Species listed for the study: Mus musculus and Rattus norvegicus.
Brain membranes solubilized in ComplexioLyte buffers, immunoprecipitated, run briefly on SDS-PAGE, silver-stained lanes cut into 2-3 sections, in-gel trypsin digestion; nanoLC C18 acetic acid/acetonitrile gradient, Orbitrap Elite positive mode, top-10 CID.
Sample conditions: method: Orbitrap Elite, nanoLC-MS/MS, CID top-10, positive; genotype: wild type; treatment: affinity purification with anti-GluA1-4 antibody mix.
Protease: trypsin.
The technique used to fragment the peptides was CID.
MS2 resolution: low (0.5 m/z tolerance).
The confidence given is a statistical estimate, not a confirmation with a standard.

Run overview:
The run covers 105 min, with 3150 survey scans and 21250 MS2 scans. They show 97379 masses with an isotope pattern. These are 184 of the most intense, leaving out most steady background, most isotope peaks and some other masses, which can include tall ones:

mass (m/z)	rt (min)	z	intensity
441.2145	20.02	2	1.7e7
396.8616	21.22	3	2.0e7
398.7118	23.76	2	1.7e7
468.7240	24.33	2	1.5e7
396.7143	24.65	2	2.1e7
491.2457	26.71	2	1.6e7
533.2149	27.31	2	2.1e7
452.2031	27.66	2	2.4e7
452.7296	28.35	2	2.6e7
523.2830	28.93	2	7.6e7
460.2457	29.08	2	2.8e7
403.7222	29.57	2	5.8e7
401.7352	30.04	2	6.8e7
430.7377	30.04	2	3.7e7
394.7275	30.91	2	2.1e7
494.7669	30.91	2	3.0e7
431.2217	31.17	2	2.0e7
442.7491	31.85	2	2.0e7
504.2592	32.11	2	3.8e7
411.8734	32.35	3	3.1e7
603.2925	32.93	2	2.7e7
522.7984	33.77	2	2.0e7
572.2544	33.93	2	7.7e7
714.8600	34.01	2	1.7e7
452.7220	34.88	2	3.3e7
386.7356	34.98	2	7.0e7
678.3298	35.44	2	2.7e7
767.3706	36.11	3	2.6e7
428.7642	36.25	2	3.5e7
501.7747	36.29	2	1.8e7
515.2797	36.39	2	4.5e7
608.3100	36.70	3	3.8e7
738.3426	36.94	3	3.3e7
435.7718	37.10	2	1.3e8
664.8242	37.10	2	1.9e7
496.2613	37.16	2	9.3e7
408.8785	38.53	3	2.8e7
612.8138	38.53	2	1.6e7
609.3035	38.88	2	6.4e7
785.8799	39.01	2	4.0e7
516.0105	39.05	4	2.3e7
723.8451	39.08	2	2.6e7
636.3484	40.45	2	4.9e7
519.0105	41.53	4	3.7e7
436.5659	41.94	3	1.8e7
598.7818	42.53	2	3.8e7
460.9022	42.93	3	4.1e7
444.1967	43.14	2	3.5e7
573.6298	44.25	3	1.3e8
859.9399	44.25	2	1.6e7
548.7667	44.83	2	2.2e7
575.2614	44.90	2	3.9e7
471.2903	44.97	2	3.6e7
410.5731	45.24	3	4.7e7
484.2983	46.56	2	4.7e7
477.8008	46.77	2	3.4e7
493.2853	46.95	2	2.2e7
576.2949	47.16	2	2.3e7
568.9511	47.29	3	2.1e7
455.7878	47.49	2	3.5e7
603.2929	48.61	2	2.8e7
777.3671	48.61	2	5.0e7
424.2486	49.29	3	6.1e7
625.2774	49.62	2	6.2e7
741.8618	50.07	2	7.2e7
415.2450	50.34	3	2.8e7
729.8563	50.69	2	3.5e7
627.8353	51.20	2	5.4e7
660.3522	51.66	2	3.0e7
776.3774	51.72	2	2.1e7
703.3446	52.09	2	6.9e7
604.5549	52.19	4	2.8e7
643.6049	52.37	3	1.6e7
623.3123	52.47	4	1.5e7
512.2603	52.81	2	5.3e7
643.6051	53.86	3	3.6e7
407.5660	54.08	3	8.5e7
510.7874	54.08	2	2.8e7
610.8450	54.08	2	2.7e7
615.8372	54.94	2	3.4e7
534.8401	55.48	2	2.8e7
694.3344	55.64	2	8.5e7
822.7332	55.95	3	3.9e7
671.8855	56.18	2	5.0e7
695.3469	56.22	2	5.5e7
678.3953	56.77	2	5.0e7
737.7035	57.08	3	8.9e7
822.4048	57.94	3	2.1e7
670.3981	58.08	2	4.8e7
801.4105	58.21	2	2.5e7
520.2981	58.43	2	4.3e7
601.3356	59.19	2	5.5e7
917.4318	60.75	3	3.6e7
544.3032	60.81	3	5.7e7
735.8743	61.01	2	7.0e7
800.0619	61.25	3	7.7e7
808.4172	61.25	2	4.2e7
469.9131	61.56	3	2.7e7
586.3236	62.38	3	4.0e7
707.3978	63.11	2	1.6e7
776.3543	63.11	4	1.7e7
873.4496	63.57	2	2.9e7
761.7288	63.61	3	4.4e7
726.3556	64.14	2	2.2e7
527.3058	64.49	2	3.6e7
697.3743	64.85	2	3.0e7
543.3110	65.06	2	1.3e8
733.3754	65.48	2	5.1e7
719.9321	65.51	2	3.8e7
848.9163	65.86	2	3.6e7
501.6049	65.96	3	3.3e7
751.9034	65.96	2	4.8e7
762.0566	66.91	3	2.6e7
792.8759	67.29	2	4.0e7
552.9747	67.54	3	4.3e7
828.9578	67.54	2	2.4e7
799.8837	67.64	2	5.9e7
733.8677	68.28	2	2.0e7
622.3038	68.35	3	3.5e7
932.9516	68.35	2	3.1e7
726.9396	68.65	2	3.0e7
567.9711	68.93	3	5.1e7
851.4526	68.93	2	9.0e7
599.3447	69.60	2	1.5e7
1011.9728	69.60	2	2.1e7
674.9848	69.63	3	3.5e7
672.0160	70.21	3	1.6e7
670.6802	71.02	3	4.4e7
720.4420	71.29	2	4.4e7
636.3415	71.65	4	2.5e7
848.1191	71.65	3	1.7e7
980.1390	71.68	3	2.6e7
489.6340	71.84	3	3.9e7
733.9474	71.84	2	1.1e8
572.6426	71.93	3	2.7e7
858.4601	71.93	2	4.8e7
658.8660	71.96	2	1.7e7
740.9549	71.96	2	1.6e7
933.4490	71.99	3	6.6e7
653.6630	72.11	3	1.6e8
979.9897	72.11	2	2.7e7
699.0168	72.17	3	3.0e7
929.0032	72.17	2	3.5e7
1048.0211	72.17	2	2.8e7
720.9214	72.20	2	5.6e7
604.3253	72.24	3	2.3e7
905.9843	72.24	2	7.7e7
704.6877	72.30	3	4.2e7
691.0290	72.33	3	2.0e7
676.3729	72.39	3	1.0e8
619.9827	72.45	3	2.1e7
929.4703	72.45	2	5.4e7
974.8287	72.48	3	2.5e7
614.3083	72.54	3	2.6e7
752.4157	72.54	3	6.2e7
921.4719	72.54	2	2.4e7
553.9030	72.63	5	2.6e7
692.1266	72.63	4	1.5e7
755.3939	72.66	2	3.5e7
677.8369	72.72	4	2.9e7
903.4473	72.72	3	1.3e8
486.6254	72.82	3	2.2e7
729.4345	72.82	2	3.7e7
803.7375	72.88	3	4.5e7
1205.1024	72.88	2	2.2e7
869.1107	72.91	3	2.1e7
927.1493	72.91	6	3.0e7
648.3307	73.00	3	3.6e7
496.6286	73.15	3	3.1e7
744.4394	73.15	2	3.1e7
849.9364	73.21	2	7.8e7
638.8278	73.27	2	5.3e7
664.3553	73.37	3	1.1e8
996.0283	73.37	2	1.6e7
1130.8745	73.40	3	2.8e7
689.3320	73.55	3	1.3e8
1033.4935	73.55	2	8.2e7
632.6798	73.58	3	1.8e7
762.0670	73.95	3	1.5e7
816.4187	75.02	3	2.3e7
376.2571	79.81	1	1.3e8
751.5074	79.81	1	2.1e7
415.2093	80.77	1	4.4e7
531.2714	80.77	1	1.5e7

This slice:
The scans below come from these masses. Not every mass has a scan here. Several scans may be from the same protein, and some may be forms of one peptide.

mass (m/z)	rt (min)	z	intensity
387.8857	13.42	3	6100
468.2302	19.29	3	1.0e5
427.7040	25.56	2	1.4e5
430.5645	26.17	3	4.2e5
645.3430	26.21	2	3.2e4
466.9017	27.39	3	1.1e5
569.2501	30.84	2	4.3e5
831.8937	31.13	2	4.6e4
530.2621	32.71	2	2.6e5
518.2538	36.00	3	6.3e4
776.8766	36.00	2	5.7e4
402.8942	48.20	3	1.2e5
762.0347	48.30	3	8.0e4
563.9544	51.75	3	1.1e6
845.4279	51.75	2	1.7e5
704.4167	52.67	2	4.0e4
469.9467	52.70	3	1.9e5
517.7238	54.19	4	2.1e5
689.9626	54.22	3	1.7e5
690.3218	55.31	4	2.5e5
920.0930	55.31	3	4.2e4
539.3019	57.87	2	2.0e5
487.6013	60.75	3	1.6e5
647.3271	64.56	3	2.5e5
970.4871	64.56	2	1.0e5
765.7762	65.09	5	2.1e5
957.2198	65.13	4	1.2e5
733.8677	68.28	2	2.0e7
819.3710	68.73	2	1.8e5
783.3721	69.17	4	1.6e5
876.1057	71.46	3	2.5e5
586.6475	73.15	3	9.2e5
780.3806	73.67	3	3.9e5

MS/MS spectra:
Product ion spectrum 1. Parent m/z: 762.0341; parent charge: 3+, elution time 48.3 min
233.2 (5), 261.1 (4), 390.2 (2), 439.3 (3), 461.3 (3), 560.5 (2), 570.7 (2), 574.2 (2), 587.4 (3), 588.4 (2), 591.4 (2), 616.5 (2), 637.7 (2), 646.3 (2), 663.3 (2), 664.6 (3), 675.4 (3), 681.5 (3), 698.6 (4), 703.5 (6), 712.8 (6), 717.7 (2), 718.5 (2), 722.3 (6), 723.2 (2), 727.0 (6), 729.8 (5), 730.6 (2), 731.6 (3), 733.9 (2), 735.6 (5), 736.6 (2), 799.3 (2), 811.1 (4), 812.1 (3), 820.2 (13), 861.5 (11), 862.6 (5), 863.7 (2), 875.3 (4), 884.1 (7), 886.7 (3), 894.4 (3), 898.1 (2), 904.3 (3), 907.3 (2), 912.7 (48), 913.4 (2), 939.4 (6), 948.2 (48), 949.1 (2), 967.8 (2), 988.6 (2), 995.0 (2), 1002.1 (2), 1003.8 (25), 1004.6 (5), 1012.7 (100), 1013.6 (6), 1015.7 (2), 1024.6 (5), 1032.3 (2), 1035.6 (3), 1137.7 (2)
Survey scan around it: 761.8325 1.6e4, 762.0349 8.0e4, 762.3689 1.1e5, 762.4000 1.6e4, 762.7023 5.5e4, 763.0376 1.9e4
Sequence: unknown

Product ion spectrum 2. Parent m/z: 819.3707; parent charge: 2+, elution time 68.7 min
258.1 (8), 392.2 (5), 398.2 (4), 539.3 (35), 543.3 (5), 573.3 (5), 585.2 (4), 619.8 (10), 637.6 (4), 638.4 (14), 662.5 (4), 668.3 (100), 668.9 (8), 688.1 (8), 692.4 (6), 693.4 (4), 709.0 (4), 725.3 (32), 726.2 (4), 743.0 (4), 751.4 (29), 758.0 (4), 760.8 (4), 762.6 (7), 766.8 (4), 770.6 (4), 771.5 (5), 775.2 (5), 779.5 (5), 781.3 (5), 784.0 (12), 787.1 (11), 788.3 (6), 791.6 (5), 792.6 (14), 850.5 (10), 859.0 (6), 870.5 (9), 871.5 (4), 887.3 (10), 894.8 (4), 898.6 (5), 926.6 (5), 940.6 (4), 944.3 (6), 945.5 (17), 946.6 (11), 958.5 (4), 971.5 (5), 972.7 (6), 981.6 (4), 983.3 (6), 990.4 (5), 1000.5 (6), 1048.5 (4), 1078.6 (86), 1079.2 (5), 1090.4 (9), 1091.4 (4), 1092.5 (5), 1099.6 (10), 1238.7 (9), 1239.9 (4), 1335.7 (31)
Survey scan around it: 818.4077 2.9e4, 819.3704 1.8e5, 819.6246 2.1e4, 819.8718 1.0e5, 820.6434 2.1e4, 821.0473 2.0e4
Sequence: GMNPC[+57.0215]PMVLVFGC[+57.0215]R
How sure: near certain
From: Nitric oxide synthase 1 (Nos1, Q9Z0J4)
Ions assigned:
668.3: y11++
1078.6: y9
539.3: y4
725.3: y12++
1335.7: y11
751.4: y6
638.4: y5
850.5: y7
619.8: y10++
887.3: b8
1099.6: b10
1238.7: y10
1000.5: b9
788.3: b7
543.3: b5-NH3
392.2: y3
981.6: y8
1239.9: y10 iso1

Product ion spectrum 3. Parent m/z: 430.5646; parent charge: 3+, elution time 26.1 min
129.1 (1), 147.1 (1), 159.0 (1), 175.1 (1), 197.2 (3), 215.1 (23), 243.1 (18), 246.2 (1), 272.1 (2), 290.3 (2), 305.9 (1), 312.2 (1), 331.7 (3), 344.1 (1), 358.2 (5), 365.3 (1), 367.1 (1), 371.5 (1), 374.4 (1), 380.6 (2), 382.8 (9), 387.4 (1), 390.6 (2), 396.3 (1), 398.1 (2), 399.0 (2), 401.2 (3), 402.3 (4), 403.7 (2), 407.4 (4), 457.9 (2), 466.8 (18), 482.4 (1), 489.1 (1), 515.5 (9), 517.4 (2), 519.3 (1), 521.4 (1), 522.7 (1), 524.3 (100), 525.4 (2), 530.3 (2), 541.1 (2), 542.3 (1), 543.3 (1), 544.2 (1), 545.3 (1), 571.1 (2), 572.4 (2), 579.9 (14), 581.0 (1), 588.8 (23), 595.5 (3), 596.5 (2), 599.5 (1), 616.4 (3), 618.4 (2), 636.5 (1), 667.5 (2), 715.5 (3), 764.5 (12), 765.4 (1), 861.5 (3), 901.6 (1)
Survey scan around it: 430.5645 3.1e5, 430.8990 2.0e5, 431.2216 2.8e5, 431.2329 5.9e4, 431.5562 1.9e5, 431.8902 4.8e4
Sequence: LEDAPPANHVVK
How sure: near certain
From: Nitric oxide synthase 1 (Nos1, Q9Z0J4)
Ions assigned:
524.3: y10++
588.8: y11++
215.1: a2 or b4++
466.8: y9++
243.1: b2
579.9: y11-H2O++
764.5: y7
515.5: y10-H2O++
382.8: y7++
358.2: b3
861.5: y8
401.2: a4
765.4: y7 iso1

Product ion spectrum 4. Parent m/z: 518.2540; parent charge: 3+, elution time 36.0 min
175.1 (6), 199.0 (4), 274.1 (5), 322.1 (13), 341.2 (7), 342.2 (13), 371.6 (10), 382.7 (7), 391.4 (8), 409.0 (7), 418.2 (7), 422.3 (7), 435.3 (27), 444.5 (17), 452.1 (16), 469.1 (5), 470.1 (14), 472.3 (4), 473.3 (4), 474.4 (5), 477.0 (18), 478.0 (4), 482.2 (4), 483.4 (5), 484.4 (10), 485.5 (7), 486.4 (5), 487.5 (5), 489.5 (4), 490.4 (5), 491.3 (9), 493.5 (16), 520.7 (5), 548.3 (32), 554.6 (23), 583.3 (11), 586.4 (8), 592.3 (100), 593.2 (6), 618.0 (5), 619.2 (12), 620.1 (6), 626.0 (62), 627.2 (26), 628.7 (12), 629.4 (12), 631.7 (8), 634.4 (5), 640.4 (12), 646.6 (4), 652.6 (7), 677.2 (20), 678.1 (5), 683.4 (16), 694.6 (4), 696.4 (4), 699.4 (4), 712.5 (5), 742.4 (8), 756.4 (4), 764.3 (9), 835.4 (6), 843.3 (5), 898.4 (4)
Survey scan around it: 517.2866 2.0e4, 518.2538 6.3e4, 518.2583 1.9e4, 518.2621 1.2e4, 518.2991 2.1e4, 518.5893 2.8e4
Sequence: LC[+57.0215]PGSALGNPGPEQR
How sure: near certain
From: Anion exchange protein 3 (Slc4a3, P16283)
Ions assigned:
592.3: y12++
626.0: b13++
683.4: y6
342.2: y6++
640.4: y13++
484.4: y9++ or b10++
586.4: y5 or b6
175.1: y1
274.1: b2
756.4: b8
699.4: b7

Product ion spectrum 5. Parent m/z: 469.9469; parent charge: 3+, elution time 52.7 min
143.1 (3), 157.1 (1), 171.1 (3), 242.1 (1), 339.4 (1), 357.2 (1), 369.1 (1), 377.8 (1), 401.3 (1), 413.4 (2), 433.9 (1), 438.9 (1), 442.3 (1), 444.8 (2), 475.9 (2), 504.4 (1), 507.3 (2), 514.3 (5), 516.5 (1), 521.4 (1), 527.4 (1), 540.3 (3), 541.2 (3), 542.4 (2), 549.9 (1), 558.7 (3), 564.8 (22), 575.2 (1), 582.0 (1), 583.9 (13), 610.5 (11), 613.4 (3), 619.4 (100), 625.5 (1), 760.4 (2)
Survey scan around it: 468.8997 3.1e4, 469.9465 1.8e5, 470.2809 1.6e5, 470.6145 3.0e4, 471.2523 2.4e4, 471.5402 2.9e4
Sequence: GIASETHVVLILR
How sure: near certain
From: Nitric oxide synthase 1 (Nos1, Q9Z0J4)
Ions assigned:
619.4: y11++
583.9: y10++
610.5: y11-H2O++
514.3: y4
143.1: a2
540.3: y9++
613.4: y5
171.1: b2
413.4: y11+++

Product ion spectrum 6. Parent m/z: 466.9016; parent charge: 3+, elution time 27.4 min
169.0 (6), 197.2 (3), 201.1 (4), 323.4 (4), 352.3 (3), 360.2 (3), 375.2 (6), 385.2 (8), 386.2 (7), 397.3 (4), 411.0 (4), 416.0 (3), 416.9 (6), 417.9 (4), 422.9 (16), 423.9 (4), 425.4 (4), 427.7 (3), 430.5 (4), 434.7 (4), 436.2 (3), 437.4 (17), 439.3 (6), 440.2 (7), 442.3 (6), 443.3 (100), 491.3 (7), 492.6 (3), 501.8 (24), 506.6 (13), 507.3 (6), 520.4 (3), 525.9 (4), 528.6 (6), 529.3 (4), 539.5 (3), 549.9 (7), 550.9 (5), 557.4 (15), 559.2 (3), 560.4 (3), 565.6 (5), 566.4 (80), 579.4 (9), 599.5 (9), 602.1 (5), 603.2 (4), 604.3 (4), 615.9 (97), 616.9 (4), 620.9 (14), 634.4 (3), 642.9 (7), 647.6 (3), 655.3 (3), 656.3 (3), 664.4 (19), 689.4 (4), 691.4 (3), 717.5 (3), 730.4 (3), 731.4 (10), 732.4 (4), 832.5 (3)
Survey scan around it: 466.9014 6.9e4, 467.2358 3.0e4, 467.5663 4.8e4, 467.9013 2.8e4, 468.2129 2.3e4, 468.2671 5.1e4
Sequence: APVEELDREGQR
How sure: very likely
From: Kalirin (Kalrn, A2CG49)
Ions assigned:
443.3: y11+++
615.9: y10++
566.4: y9++
501.8: y8++
664.4: y11++
437.4: y7++
557.4: y9-H2O++
169.0: b2
397.3: b4
360.2: y3

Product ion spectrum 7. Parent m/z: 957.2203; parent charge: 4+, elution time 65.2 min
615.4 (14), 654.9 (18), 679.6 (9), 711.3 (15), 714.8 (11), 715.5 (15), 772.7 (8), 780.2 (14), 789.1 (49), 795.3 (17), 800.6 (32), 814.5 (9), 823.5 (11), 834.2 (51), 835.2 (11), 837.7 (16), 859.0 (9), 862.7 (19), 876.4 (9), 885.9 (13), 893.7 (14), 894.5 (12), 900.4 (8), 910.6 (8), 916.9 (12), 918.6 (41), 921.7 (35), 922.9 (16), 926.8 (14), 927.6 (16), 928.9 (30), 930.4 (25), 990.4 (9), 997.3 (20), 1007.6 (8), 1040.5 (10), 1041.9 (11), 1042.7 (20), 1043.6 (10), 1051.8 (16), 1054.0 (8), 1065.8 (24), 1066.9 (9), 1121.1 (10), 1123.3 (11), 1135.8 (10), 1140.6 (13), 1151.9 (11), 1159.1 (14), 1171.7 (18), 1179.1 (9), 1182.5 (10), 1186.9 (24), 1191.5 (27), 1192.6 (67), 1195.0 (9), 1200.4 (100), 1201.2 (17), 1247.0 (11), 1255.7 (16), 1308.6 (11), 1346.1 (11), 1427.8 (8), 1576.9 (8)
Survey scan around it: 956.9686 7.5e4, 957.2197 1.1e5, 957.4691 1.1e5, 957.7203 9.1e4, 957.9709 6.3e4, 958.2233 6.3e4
Sequence: LHTNGNQELQYQPGDHLGVFPGNHEDLVNALIER picked at isotope +1
How sure: very likely
From: Nitric oxide synthase 1 (Nos1, Q9Z0J4)
Ions assigned:
1200.4: y22++
1192.6: y32+++
789.1: y14++
800.6: y22+++
1065.8: y19++
997.3: y18++
1042.7: y9
862.7: y15++
1171.7: y10
927.6: y8
1051.8: b19++
715.5: y6
1151.9: y21++
1308.6: y11
1346.1: y24++
1123.3: y20++
1135.8: b10
1043.6: y9 iso1
876.4: b8-H2O
814.5: y7
990.4: b9-NH3
1576.9: y14
910.6: y8-NH3
1007.6: b9

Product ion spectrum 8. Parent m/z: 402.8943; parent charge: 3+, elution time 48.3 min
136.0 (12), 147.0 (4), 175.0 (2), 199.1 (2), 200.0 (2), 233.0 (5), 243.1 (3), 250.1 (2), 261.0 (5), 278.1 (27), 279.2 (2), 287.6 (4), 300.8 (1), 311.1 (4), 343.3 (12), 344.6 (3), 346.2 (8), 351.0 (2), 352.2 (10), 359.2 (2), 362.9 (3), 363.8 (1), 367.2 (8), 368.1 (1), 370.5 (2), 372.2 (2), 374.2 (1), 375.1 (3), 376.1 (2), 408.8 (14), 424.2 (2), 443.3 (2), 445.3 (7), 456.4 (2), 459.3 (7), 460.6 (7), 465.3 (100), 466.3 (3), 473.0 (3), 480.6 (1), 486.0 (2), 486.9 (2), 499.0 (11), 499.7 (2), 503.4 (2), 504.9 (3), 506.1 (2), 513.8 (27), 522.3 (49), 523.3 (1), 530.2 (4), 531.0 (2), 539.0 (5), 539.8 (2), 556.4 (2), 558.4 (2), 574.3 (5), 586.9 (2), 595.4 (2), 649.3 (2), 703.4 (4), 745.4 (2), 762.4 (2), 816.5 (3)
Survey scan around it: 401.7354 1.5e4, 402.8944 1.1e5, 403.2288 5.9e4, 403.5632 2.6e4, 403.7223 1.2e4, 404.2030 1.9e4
Sequence: YNILEEVAKK
How sure: near certain
From: Nitric oxide synthase 1 (Nos1, Q9Z0J4)
Ions assigned:
465.3: y8++
522.3: y9++
278.1: b2
513.8: y9-NH3++ or y9-H2O++
408.8: y7++
136.0: Y immonium
343.3: y6-H2O++
352.2: y6++
346.2: y3
445.3: y4
574.3: y5
261.0: b2-NH3
703.4: y6
287.6: y5++
147.0: y1
816.5: y7

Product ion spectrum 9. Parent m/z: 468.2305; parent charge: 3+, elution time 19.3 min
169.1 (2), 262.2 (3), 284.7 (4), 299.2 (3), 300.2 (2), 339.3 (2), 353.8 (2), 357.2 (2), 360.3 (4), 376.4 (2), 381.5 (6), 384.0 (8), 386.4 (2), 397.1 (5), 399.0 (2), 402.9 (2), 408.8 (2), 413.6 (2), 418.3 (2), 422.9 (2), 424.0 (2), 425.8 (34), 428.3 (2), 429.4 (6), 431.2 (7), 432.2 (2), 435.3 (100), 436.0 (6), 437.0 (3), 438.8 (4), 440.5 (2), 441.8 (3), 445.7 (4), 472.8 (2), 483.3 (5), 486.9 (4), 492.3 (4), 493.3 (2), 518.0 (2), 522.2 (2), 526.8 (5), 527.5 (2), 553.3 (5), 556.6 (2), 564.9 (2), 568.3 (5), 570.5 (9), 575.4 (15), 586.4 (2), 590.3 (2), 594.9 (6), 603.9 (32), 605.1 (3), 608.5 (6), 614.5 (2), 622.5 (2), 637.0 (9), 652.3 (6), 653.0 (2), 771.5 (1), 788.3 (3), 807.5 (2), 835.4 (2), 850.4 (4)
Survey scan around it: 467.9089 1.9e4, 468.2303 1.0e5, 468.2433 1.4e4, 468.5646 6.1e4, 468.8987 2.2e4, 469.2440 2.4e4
Sequence: VPGPSN[+0.9840]GPQHAQGR
How sure: near certain
From: Nitric oxide synthase 1 (Nos1, Q9Z0J4)
Ions assigned:
435.3: y13+++
425.8: y8++
603.9: y12++
575.4: y11++
384.0: y11+++
431.2: y4
652.3: y13++
568.3: y5
526.8: y10++
483.3: y9++
553.3: b6
360.3: y3
486.9: b10++
850.4: y8
522.2: b11++
432.2: y4 iso1
169.1: a2

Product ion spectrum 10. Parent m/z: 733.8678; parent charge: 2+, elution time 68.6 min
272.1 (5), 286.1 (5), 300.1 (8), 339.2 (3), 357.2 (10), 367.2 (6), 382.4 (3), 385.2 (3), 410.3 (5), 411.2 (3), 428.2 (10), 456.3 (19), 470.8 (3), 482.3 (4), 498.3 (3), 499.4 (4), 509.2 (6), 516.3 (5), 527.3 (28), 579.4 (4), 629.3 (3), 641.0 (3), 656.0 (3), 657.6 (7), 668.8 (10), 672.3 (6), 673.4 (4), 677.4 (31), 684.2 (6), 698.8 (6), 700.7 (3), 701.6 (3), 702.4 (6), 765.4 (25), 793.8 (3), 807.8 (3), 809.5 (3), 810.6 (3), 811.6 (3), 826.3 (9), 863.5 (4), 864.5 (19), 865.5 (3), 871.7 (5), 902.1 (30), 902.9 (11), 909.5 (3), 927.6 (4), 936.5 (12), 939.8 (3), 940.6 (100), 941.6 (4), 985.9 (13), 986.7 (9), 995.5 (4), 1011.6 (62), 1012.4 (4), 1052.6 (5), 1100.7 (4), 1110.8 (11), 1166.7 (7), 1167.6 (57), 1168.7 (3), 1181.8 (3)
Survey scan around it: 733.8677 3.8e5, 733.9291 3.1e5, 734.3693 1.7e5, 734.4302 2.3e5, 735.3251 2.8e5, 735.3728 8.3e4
Sequence: unassigned

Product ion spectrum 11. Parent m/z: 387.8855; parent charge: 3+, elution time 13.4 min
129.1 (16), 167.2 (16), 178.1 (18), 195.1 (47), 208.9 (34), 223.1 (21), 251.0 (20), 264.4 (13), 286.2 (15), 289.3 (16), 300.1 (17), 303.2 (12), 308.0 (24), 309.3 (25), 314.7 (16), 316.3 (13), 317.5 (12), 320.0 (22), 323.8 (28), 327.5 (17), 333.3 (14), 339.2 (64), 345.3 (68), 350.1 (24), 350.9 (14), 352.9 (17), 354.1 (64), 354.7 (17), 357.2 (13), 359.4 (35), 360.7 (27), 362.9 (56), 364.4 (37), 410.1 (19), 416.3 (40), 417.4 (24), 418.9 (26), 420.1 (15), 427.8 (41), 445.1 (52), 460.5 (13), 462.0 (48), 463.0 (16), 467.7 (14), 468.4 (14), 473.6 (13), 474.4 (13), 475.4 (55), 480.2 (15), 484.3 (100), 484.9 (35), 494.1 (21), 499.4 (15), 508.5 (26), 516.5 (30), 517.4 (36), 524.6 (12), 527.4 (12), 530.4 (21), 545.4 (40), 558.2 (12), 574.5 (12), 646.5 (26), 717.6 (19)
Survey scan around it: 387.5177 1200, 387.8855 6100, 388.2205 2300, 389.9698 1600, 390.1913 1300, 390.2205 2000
Sequence: GHIHATEIRK
How sure: near certain
From: Kalirin (Kalrn, A2CG49)
Ions assigned:
484.3: y8++
445.1: b4
195.1: b2
427.8: y7++
416.3: y3
545.4: y4
359.4: y6++
208.9: y3++
323.8: y5++
508.5: b9++
646.5: y5
309.3: b6++
223.1: b4++
717.6: y6
129.1: y1-H2O
303.2: y2

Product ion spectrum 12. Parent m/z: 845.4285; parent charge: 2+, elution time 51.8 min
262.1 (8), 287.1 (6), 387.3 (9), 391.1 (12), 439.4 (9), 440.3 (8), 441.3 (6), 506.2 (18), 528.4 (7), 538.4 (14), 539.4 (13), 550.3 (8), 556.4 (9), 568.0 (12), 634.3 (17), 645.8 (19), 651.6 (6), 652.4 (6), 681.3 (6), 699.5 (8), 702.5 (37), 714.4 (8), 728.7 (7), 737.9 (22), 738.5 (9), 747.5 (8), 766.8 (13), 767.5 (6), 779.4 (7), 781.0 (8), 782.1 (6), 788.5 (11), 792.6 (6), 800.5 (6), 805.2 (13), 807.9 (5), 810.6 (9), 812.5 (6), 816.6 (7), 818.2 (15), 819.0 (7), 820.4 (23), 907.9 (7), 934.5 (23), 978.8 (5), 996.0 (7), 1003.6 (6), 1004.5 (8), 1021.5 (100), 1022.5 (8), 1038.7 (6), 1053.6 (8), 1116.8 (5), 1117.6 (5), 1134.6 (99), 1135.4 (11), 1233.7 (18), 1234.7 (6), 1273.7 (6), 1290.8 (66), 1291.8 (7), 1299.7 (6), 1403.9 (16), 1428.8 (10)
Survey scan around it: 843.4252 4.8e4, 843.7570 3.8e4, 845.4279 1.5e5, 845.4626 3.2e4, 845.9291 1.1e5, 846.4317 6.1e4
Sequence: NTALGVISNWKDESR
How sure: near certain
From: Nitric oxide synthase 1 (Nos1, Q9Z0J4)
Ions assigned:
1021.5: y8
1134.6: y9
1290.8: y11
702.5: y12++
820.4: y6
934.5: y7
737.9: y13++
645.8: y11++
506.2: y4
1233.7: y10
634.3: y5
1403.9: y12
538.4: b6-H2O
391.1: y3
568.0: y9++
788.5: y14++
1428.8: b13
556.4: b6
439.4: b5-H2O
1022.5: y8 iso1
1004.5: y8-NH3
262.1: y2
779.4: y14-H2O++
1291.8: y11 iso1
528.4: a6
1299.7: b12
287.1: b3
1273.7: y11-NH3
1234.7: y10 iso1
1038.7: b10-H2O
1003.6: y8-H2O

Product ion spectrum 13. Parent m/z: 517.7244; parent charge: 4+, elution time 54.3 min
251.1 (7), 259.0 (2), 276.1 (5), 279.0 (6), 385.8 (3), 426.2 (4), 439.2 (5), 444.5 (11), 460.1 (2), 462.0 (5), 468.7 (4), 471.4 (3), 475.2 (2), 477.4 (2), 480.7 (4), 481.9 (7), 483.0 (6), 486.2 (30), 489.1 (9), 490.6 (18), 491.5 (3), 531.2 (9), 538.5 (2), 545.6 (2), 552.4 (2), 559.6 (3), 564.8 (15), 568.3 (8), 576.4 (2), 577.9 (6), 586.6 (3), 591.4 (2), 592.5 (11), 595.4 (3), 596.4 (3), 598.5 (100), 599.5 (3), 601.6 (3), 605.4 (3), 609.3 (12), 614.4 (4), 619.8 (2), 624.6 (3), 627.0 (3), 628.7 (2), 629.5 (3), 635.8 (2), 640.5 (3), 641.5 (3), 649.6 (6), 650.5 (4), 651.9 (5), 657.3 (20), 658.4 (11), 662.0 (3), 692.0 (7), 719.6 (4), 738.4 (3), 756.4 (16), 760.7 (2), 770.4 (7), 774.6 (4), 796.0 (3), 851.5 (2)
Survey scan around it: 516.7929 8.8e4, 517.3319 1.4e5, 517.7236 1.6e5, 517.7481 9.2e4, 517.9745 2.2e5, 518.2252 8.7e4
Sequence: DC[+57.0215]TTAHGMFNYIC[+57.0215]NHVK
How sure: near certain
From: Nitric oxide synthase 1 (Nos1, Q9Z0J4)
Ions assigned:
657.3: y5
564.8: y14+++
658.4: y5 iso1
531.2: b5-H2O or y13+++
770.4: y6
276.1: b2
460.1: b4-H2O

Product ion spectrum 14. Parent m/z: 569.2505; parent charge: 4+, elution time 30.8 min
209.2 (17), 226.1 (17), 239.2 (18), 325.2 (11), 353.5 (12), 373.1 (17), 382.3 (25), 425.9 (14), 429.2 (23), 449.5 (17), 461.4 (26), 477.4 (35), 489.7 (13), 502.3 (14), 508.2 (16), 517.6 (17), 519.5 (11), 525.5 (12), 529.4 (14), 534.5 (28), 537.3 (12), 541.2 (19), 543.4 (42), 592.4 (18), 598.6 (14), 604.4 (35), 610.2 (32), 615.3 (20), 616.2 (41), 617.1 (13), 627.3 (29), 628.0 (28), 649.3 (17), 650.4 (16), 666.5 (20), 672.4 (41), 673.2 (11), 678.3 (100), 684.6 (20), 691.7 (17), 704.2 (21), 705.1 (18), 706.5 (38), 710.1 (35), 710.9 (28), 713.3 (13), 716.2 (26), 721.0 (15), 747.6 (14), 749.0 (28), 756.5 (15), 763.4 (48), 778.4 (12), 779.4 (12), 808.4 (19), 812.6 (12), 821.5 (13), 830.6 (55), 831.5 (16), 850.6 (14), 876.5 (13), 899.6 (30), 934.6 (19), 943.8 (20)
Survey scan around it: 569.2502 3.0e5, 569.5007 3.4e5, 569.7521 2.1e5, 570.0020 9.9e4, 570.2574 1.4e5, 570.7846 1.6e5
Sequence: unidentified

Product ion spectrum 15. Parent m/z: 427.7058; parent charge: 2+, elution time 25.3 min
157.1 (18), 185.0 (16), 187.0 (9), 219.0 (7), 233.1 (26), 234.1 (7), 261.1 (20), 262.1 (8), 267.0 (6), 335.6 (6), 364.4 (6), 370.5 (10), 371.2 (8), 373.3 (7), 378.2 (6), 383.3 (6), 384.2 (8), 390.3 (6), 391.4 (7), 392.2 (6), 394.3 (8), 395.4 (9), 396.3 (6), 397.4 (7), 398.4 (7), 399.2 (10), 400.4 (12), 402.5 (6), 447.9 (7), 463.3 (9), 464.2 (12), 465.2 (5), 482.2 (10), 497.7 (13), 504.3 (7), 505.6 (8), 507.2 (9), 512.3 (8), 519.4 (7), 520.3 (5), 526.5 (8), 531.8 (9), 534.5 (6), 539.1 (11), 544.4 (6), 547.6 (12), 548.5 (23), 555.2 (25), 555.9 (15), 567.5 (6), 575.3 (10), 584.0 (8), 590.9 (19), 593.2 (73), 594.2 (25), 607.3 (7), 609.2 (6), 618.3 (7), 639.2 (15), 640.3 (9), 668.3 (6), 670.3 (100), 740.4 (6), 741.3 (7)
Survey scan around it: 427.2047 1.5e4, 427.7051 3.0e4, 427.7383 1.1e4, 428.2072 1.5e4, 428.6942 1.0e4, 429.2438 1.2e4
Sequence: LAS[+27.9949]YMNK
How sure: very likely
From: Keratin, type I cytoskeletal 10 (Krt10, Q6IFW6, Rattus norvegicus) (or a close relative), a common contaminant
Ions assigned:
670.3: y5
555.2: y4
261.1: y2
157.1: a2
185.0: b2
463.3: b4
371.2: y6++
741.3: y6
335.6: y5++

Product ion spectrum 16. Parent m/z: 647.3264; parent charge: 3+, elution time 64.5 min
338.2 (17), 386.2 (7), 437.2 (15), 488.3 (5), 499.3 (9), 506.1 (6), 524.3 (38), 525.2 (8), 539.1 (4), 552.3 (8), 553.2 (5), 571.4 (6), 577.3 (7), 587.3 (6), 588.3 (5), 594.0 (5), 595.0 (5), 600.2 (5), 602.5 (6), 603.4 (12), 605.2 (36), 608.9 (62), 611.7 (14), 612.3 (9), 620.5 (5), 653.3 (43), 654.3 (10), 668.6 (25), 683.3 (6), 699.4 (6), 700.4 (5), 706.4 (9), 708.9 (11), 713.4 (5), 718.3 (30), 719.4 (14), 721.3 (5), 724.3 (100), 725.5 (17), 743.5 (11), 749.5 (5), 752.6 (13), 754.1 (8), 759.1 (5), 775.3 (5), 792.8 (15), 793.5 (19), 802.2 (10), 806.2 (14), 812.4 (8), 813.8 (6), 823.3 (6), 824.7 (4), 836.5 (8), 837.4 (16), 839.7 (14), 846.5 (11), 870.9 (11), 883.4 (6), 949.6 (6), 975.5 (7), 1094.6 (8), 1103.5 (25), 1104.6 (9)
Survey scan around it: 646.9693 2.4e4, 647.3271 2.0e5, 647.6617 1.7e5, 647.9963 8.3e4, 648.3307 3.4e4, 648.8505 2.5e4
Sequence: YVQDVLQEQLAESVYR
How sure: near certain
From: Nitric oxide synthase 1 (Nos1, Q9Z0J4)
Ions assigned:
724.3: y6
608.9: b10++
653.3: y5
524.3: y4
605.2: b5
718.3: b6
668.6: y11++
1103.5: b9
725.5: y6 iso1
338.2: y2
837.4: y7
792.8: b14-H2O++
437.2: y3
611.7: y10++
839.7: y14++
719.4: b6 iso1
752.6: b13++
743.5: b13-H2O++
708.9: b12++ or y12-H2O++
846.5: b7
802.2: b14++
654.3: y5 iso1
1104.6: b9 iso1
1094.6: y9
525.2: y4 iso1
552.3: b9++
577.3: a5
975.5: b8
883.4: b15++
587.3: b5-H2O
506.1: b4
775.3: y13++

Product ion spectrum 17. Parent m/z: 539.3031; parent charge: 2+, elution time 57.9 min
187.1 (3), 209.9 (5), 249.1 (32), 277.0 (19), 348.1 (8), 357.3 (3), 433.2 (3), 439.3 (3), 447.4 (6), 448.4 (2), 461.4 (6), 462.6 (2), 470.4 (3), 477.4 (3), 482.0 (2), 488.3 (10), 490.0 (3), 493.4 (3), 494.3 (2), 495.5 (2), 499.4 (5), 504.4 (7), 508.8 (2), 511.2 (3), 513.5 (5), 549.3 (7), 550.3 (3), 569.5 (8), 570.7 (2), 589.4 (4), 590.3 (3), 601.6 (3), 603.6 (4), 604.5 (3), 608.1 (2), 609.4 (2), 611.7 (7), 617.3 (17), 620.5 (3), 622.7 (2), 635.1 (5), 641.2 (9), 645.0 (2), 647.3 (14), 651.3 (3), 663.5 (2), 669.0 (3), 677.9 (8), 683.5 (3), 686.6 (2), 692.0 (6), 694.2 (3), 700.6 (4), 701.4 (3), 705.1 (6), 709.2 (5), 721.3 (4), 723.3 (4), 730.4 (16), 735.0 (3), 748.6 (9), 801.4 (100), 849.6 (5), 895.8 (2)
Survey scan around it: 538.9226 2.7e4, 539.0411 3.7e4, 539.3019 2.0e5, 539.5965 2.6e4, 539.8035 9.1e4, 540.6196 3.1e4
Sequence: YIALEMPLK
How sure: near certain
From: Reelin (Reln, Q60841)
Ions assigned:
801.4: y7
249.1: a2
277.0: b2
617.3: y5
730.4: y6
488.3: y4
348.1: b3
461.4: b4
721.3: b6
590.3: b5
357.3: y3
433.2: a4

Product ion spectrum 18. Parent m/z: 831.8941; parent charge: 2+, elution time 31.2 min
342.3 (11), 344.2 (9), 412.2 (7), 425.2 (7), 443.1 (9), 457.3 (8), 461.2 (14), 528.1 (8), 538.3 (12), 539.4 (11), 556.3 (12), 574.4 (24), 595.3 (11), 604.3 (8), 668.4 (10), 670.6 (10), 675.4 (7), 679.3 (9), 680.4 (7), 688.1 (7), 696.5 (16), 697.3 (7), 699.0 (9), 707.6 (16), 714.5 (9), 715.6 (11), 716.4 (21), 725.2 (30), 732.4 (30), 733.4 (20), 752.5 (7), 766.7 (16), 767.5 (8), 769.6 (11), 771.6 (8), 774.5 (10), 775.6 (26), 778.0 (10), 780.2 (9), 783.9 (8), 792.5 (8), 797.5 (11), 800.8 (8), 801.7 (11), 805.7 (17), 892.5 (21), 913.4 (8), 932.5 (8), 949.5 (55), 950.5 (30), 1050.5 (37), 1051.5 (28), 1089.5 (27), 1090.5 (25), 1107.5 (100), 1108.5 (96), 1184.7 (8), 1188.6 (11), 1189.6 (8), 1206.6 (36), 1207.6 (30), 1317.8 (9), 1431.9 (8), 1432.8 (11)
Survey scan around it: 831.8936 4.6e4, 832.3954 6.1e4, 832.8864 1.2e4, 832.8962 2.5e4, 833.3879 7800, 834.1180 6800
Sequence: ITGGQVGTGC[+57.0215]GTLNDGR
How sure: near certain
From: Reelin (Reln, Q60841)
Ions assigned:
1107.5: y11
949.5: y9
1050.5: y10
1206.6: y12
732.4: y7
950.5: y9 iso1
725.2: y15++
1207.6: y12 iso1
1051.5: y10 iso1
1089.5: b12
775.6: y16++
574.4: y5
892.5: y8
696.5: y14++ or b8-H2O
461.2: y4
556.3: b6
538.3: b6-H2O
714.5: b8
457.3: b5
913.4: b10-H2O
1184.7: b13-H2O
932.5: y9-NH3
675.4: y6

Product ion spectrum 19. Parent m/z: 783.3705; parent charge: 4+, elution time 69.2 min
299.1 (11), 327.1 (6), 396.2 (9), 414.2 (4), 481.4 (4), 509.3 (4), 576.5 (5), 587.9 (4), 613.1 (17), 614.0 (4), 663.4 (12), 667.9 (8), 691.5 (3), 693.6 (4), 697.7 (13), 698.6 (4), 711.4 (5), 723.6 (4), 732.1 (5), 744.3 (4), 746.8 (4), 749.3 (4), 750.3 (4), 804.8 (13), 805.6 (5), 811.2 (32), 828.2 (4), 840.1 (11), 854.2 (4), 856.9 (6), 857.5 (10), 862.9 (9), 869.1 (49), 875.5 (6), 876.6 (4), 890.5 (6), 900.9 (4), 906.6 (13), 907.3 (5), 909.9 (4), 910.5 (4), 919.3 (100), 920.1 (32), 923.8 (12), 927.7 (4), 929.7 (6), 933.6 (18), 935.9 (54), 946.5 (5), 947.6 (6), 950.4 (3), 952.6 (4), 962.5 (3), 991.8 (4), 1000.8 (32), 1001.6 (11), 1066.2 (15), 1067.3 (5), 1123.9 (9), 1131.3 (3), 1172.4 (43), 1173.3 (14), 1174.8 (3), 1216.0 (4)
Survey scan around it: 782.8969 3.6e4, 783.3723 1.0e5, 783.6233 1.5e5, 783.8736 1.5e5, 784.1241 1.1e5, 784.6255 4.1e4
Sequence: YYSISSSPDMYPDEVHLTVAIVSYHTR
How sure: near certain
From: Nitric oxide synthase 1 (Nos1, Q9Z0J4)
Ions assigned:
919.3: y16++
935.9: y25+++
869.1: y23+++
1172.4: y20++
811.2: y21+++
1000.8: y17++
613.1: y16+++
1066.2: y18++
804.8: y21-H2O+++ or y14-NH3++
906.6: y24+++
663.4: y5
840.1: y22+++
299.1: a2
857.5: y7-H2O or a8
396.2: b3-H2O or y3-NH3
1123.9: y19++
862.9: y23-H2O+++
327.1: b2
875.5: y7
946.5: y8
576.5: y4
414.2: b3
509.3: b4-H2O
876.6: y7 iso1

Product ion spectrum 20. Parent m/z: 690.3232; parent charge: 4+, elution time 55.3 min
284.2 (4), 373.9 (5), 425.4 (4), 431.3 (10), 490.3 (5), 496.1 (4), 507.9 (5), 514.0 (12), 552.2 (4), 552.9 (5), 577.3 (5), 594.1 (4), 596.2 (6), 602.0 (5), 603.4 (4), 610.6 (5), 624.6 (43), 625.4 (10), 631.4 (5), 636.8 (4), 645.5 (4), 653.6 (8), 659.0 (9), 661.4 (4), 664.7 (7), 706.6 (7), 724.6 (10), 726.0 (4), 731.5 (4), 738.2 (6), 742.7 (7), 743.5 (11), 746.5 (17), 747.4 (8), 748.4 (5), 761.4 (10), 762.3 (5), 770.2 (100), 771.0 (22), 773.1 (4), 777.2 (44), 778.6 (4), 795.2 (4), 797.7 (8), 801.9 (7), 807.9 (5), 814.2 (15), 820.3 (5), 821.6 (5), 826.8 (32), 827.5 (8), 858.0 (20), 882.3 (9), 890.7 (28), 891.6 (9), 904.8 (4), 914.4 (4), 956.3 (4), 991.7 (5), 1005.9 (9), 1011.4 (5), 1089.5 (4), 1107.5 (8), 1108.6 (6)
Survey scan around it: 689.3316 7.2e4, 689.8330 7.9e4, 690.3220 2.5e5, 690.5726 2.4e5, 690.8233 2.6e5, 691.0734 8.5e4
Sequence: STLETGC[+57.0215]TEQIC[+57.0215]MGSIMLPSHHIR
How sure: near certain
From: Nitric oxide synthase 1 (Nos1, Q9Z0J4)
Ions assigned:
770.2: y13++
624.6: y11++
826.8: y14++
890.7: y15++
746.5: y6
514.0: y13+++
743.5: y19+++
431.3: b4
1005.9: y17++
747.4: y6 iso1
1107.5: b10
1108.6: b10 iso1
284.2: b3-H2O
425.4: y3
1089.5: b10-H2O

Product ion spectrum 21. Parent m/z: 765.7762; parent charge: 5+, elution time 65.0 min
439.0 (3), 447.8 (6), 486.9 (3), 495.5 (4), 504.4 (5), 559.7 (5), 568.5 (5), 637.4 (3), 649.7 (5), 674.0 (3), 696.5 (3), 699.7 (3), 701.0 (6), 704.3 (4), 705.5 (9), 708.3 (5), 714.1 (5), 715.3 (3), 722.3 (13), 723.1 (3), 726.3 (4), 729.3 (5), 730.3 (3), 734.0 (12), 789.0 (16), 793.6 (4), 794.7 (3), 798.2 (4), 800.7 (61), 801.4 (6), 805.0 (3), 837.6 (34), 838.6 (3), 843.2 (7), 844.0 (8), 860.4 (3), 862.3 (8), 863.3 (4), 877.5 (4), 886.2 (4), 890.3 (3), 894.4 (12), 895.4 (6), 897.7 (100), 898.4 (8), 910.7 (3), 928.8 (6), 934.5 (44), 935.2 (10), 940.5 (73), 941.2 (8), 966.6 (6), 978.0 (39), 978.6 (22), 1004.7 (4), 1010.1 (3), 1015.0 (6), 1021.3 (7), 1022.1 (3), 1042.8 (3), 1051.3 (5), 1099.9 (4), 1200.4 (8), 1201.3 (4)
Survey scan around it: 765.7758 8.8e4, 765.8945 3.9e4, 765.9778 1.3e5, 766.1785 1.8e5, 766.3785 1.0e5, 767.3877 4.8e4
Sequence: LHTNGNQELQYQPGDHLGVFPGNHEDLVNALIER
How sure: very likely
From: Nitric oxide synthase 1 (Nos1, Q9Z0J4)
Ions assigned:
897.7: y24+++
940.5: y17++ or y25+++
800.7: y22+++
978.0: y26+++
789.0: y14++
894.4: b8
1200.4: y22++
895.4: b8 iso1
637.4: b6

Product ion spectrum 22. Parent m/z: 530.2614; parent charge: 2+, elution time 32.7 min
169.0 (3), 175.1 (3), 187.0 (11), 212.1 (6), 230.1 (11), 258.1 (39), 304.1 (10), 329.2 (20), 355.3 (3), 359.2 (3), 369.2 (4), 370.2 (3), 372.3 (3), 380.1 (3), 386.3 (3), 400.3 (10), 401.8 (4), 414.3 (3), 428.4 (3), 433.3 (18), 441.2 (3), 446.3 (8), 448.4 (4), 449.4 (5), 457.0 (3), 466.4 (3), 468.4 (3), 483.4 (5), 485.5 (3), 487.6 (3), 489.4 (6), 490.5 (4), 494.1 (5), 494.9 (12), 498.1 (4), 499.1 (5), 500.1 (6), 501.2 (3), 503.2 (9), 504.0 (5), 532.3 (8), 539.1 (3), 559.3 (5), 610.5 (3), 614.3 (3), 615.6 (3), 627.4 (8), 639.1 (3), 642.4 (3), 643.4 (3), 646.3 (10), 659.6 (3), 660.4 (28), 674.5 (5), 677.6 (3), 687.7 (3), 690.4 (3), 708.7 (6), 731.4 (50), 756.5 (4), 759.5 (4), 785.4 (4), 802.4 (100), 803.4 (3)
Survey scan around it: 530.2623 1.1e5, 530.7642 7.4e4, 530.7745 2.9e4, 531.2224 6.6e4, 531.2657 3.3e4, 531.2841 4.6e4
Sequence: AWAAQVEER
How sure: near certain
From: Coiled-coil domain-containing protein 177 (Ccdc177, Q3UHB8)
Ions assigned:
802.4: y7
731.4: y6
258.1: b2
660.4: y5
329.2: b3
433.3: y3
494.9: y8++
230.1: a2
400.3: b4
304.1: y2
532.3: y4
627.4: b6
756.5: b7
785.4: y7-NH3
803.4: y7 iso1
642.4: y5-H2O
175.1: y1

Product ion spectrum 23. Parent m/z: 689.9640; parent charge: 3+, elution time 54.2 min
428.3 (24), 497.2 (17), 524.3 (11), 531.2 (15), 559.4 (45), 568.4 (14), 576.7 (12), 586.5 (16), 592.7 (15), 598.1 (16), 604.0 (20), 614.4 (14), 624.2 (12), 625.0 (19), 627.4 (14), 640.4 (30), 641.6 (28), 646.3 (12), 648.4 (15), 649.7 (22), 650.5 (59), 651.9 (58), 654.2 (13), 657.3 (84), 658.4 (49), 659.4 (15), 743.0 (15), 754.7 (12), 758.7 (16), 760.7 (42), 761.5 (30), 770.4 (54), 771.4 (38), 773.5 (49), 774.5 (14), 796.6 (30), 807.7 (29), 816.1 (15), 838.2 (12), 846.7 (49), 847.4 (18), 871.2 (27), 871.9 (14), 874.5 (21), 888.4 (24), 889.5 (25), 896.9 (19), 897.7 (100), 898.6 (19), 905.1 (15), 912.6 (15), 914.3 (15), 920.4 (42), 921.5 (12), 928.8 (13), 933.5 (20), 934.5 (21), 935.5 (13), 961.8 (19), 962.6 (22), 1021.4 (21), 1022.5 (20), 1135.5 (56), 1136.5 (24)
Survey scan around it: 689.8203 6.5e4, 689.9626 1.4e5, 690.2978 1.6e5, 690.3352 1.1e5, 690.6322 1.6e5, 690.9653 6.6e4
Sequence: DC[+57.0215]TTAHGMFNYIC[+57.0215]NHVK
How sure: near certain
From: Nitric oxide synthase 1 (Nos1, Q9Z0J4)
Ions assigned:
657.3: y5
651.9: y16+++
1135.5: b10
770.4: y6
846.7: y14++
559.4: b10-H2O++
760.7: y12++
1136.5: b10 iso1
649.7: b11++
874.5: b8
1021.4: b9
933.5: y7
896.9: y15++
497.2: y4
598.1: y9++
531.2: b5-H2O or y13+++
568.4: b10++
524.3: y8++

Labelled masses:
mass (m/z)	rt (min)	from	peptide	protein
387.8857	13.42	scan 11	GHIHATEIRK	Kalrn
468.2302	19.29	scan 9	VPGPSN[+0.9840]GPQHAQGR	Nos1
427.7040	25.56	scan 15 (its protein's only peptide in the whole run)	LAS[+27.9949]YMNK	Krt10 of Rattus norvegicus (or a close relative), a contaminant (rests on one peptide)
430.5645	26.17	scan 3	LEDAPPANHVVK	Nos1
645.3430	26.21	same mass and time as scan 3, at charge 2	LEDAPPANHVVK	Nos1
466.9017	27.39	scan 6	APVEELDREGQR	Kalrn
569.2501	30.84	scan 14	unassigned	-
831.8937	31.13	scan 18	ITGGQVGTGC[+57.0215]GTLNDGR	Reln
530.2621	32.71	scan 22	AWAAQVEER	Ccdc177
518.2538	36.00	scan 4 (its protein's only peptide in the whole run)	LC[+57.0215]PGSALGNPGPEQR	Slc4a3 (rests on one peptide)
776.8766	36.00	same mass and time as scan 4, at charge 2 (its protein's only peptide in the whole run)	LC[+57.0215]PGSALGNPGPEQR	Slc4a3 (rests on one peptide)
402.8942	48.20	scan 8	YNILEEVAKK	Nos1
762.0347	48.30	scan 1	unassigned	-
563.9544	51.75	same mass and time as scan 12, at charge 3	NTALGVISNWKDESR	Nos1
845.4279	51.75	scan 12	NTALGVISNWKDESR	Nos1
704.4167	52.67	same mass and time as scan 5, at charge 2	GIASETHVVLILR	Nos1
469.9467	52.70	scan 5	GIASETHVVLILR	Nos1
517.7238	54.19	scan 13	DC[+57.0215]TTAHGMFNYIC[+57.0215]NHVK	Nos1
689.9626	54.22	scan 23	DC[+57.0215]TTAHGMFNYIC[+57.0215]NHVK	Nos1
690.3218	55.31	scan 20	STLETGC[+57.0215]TEQIC[+57.0215]MGSIMLPSHHIR	Nos1
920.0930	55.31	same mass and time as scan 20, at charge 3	STLETGC[+57.0215]TEQIC[+57.0215]MGSIMLPSHHIR	Nos1
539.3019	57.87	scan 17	YIALEMPLK	Reln
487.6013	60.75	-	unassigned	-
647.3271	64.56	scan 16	YVQDVLQEQLAESVYR	Nos1
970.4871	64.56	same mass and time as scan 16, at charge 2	YVQDVLQEQLAESVYR	Nos1
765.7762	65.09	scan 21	LHTNGNQELQYQPGDHLGVFPGNHEDLVNALIER	Nos1
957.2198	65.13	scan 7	LHTNGNQELQYQPGDHLGVFPGNHEDLVNALIER picked at isotope +1	Nos1
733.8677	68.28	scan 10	unassigned	-
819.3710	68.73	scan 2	GMNPC[+57.0215]PMVLVFGC[+57.0215]R	Nos1
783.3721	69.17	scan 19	YYSISSSPDMYPDEVHLTVAIVSYHTR	Nos1
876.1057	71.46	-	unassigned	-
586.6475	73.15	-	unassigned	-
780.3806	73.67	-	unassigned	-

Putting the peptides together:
- Scans 2, 3, 5, 7, 8, 9, 12, 13, 16, 19, 20, 21 and 23: 11 peptides of Nitric oxide synthase 1 (Nos1, Q9Z0J4). These scans cover residues 86-98, 152-165, 320-343, 431-447, 604-613, 1017-1062, 1070-1084, 1174-1200, 1271-1284 and 1322-1337 of its 1429 residues.
- Scans 6 and 11: 2 peptides of Kalirin (Kalrn, A2CG49). These scans cover residues 222-233 and 1175-1184 of its 2964 residues.
- Scans 17 and 18: 2 peptides of Reelin (Reln, Q60841). These scans cover residues 1466-1482 and 2276-2284 of its 3461 residues.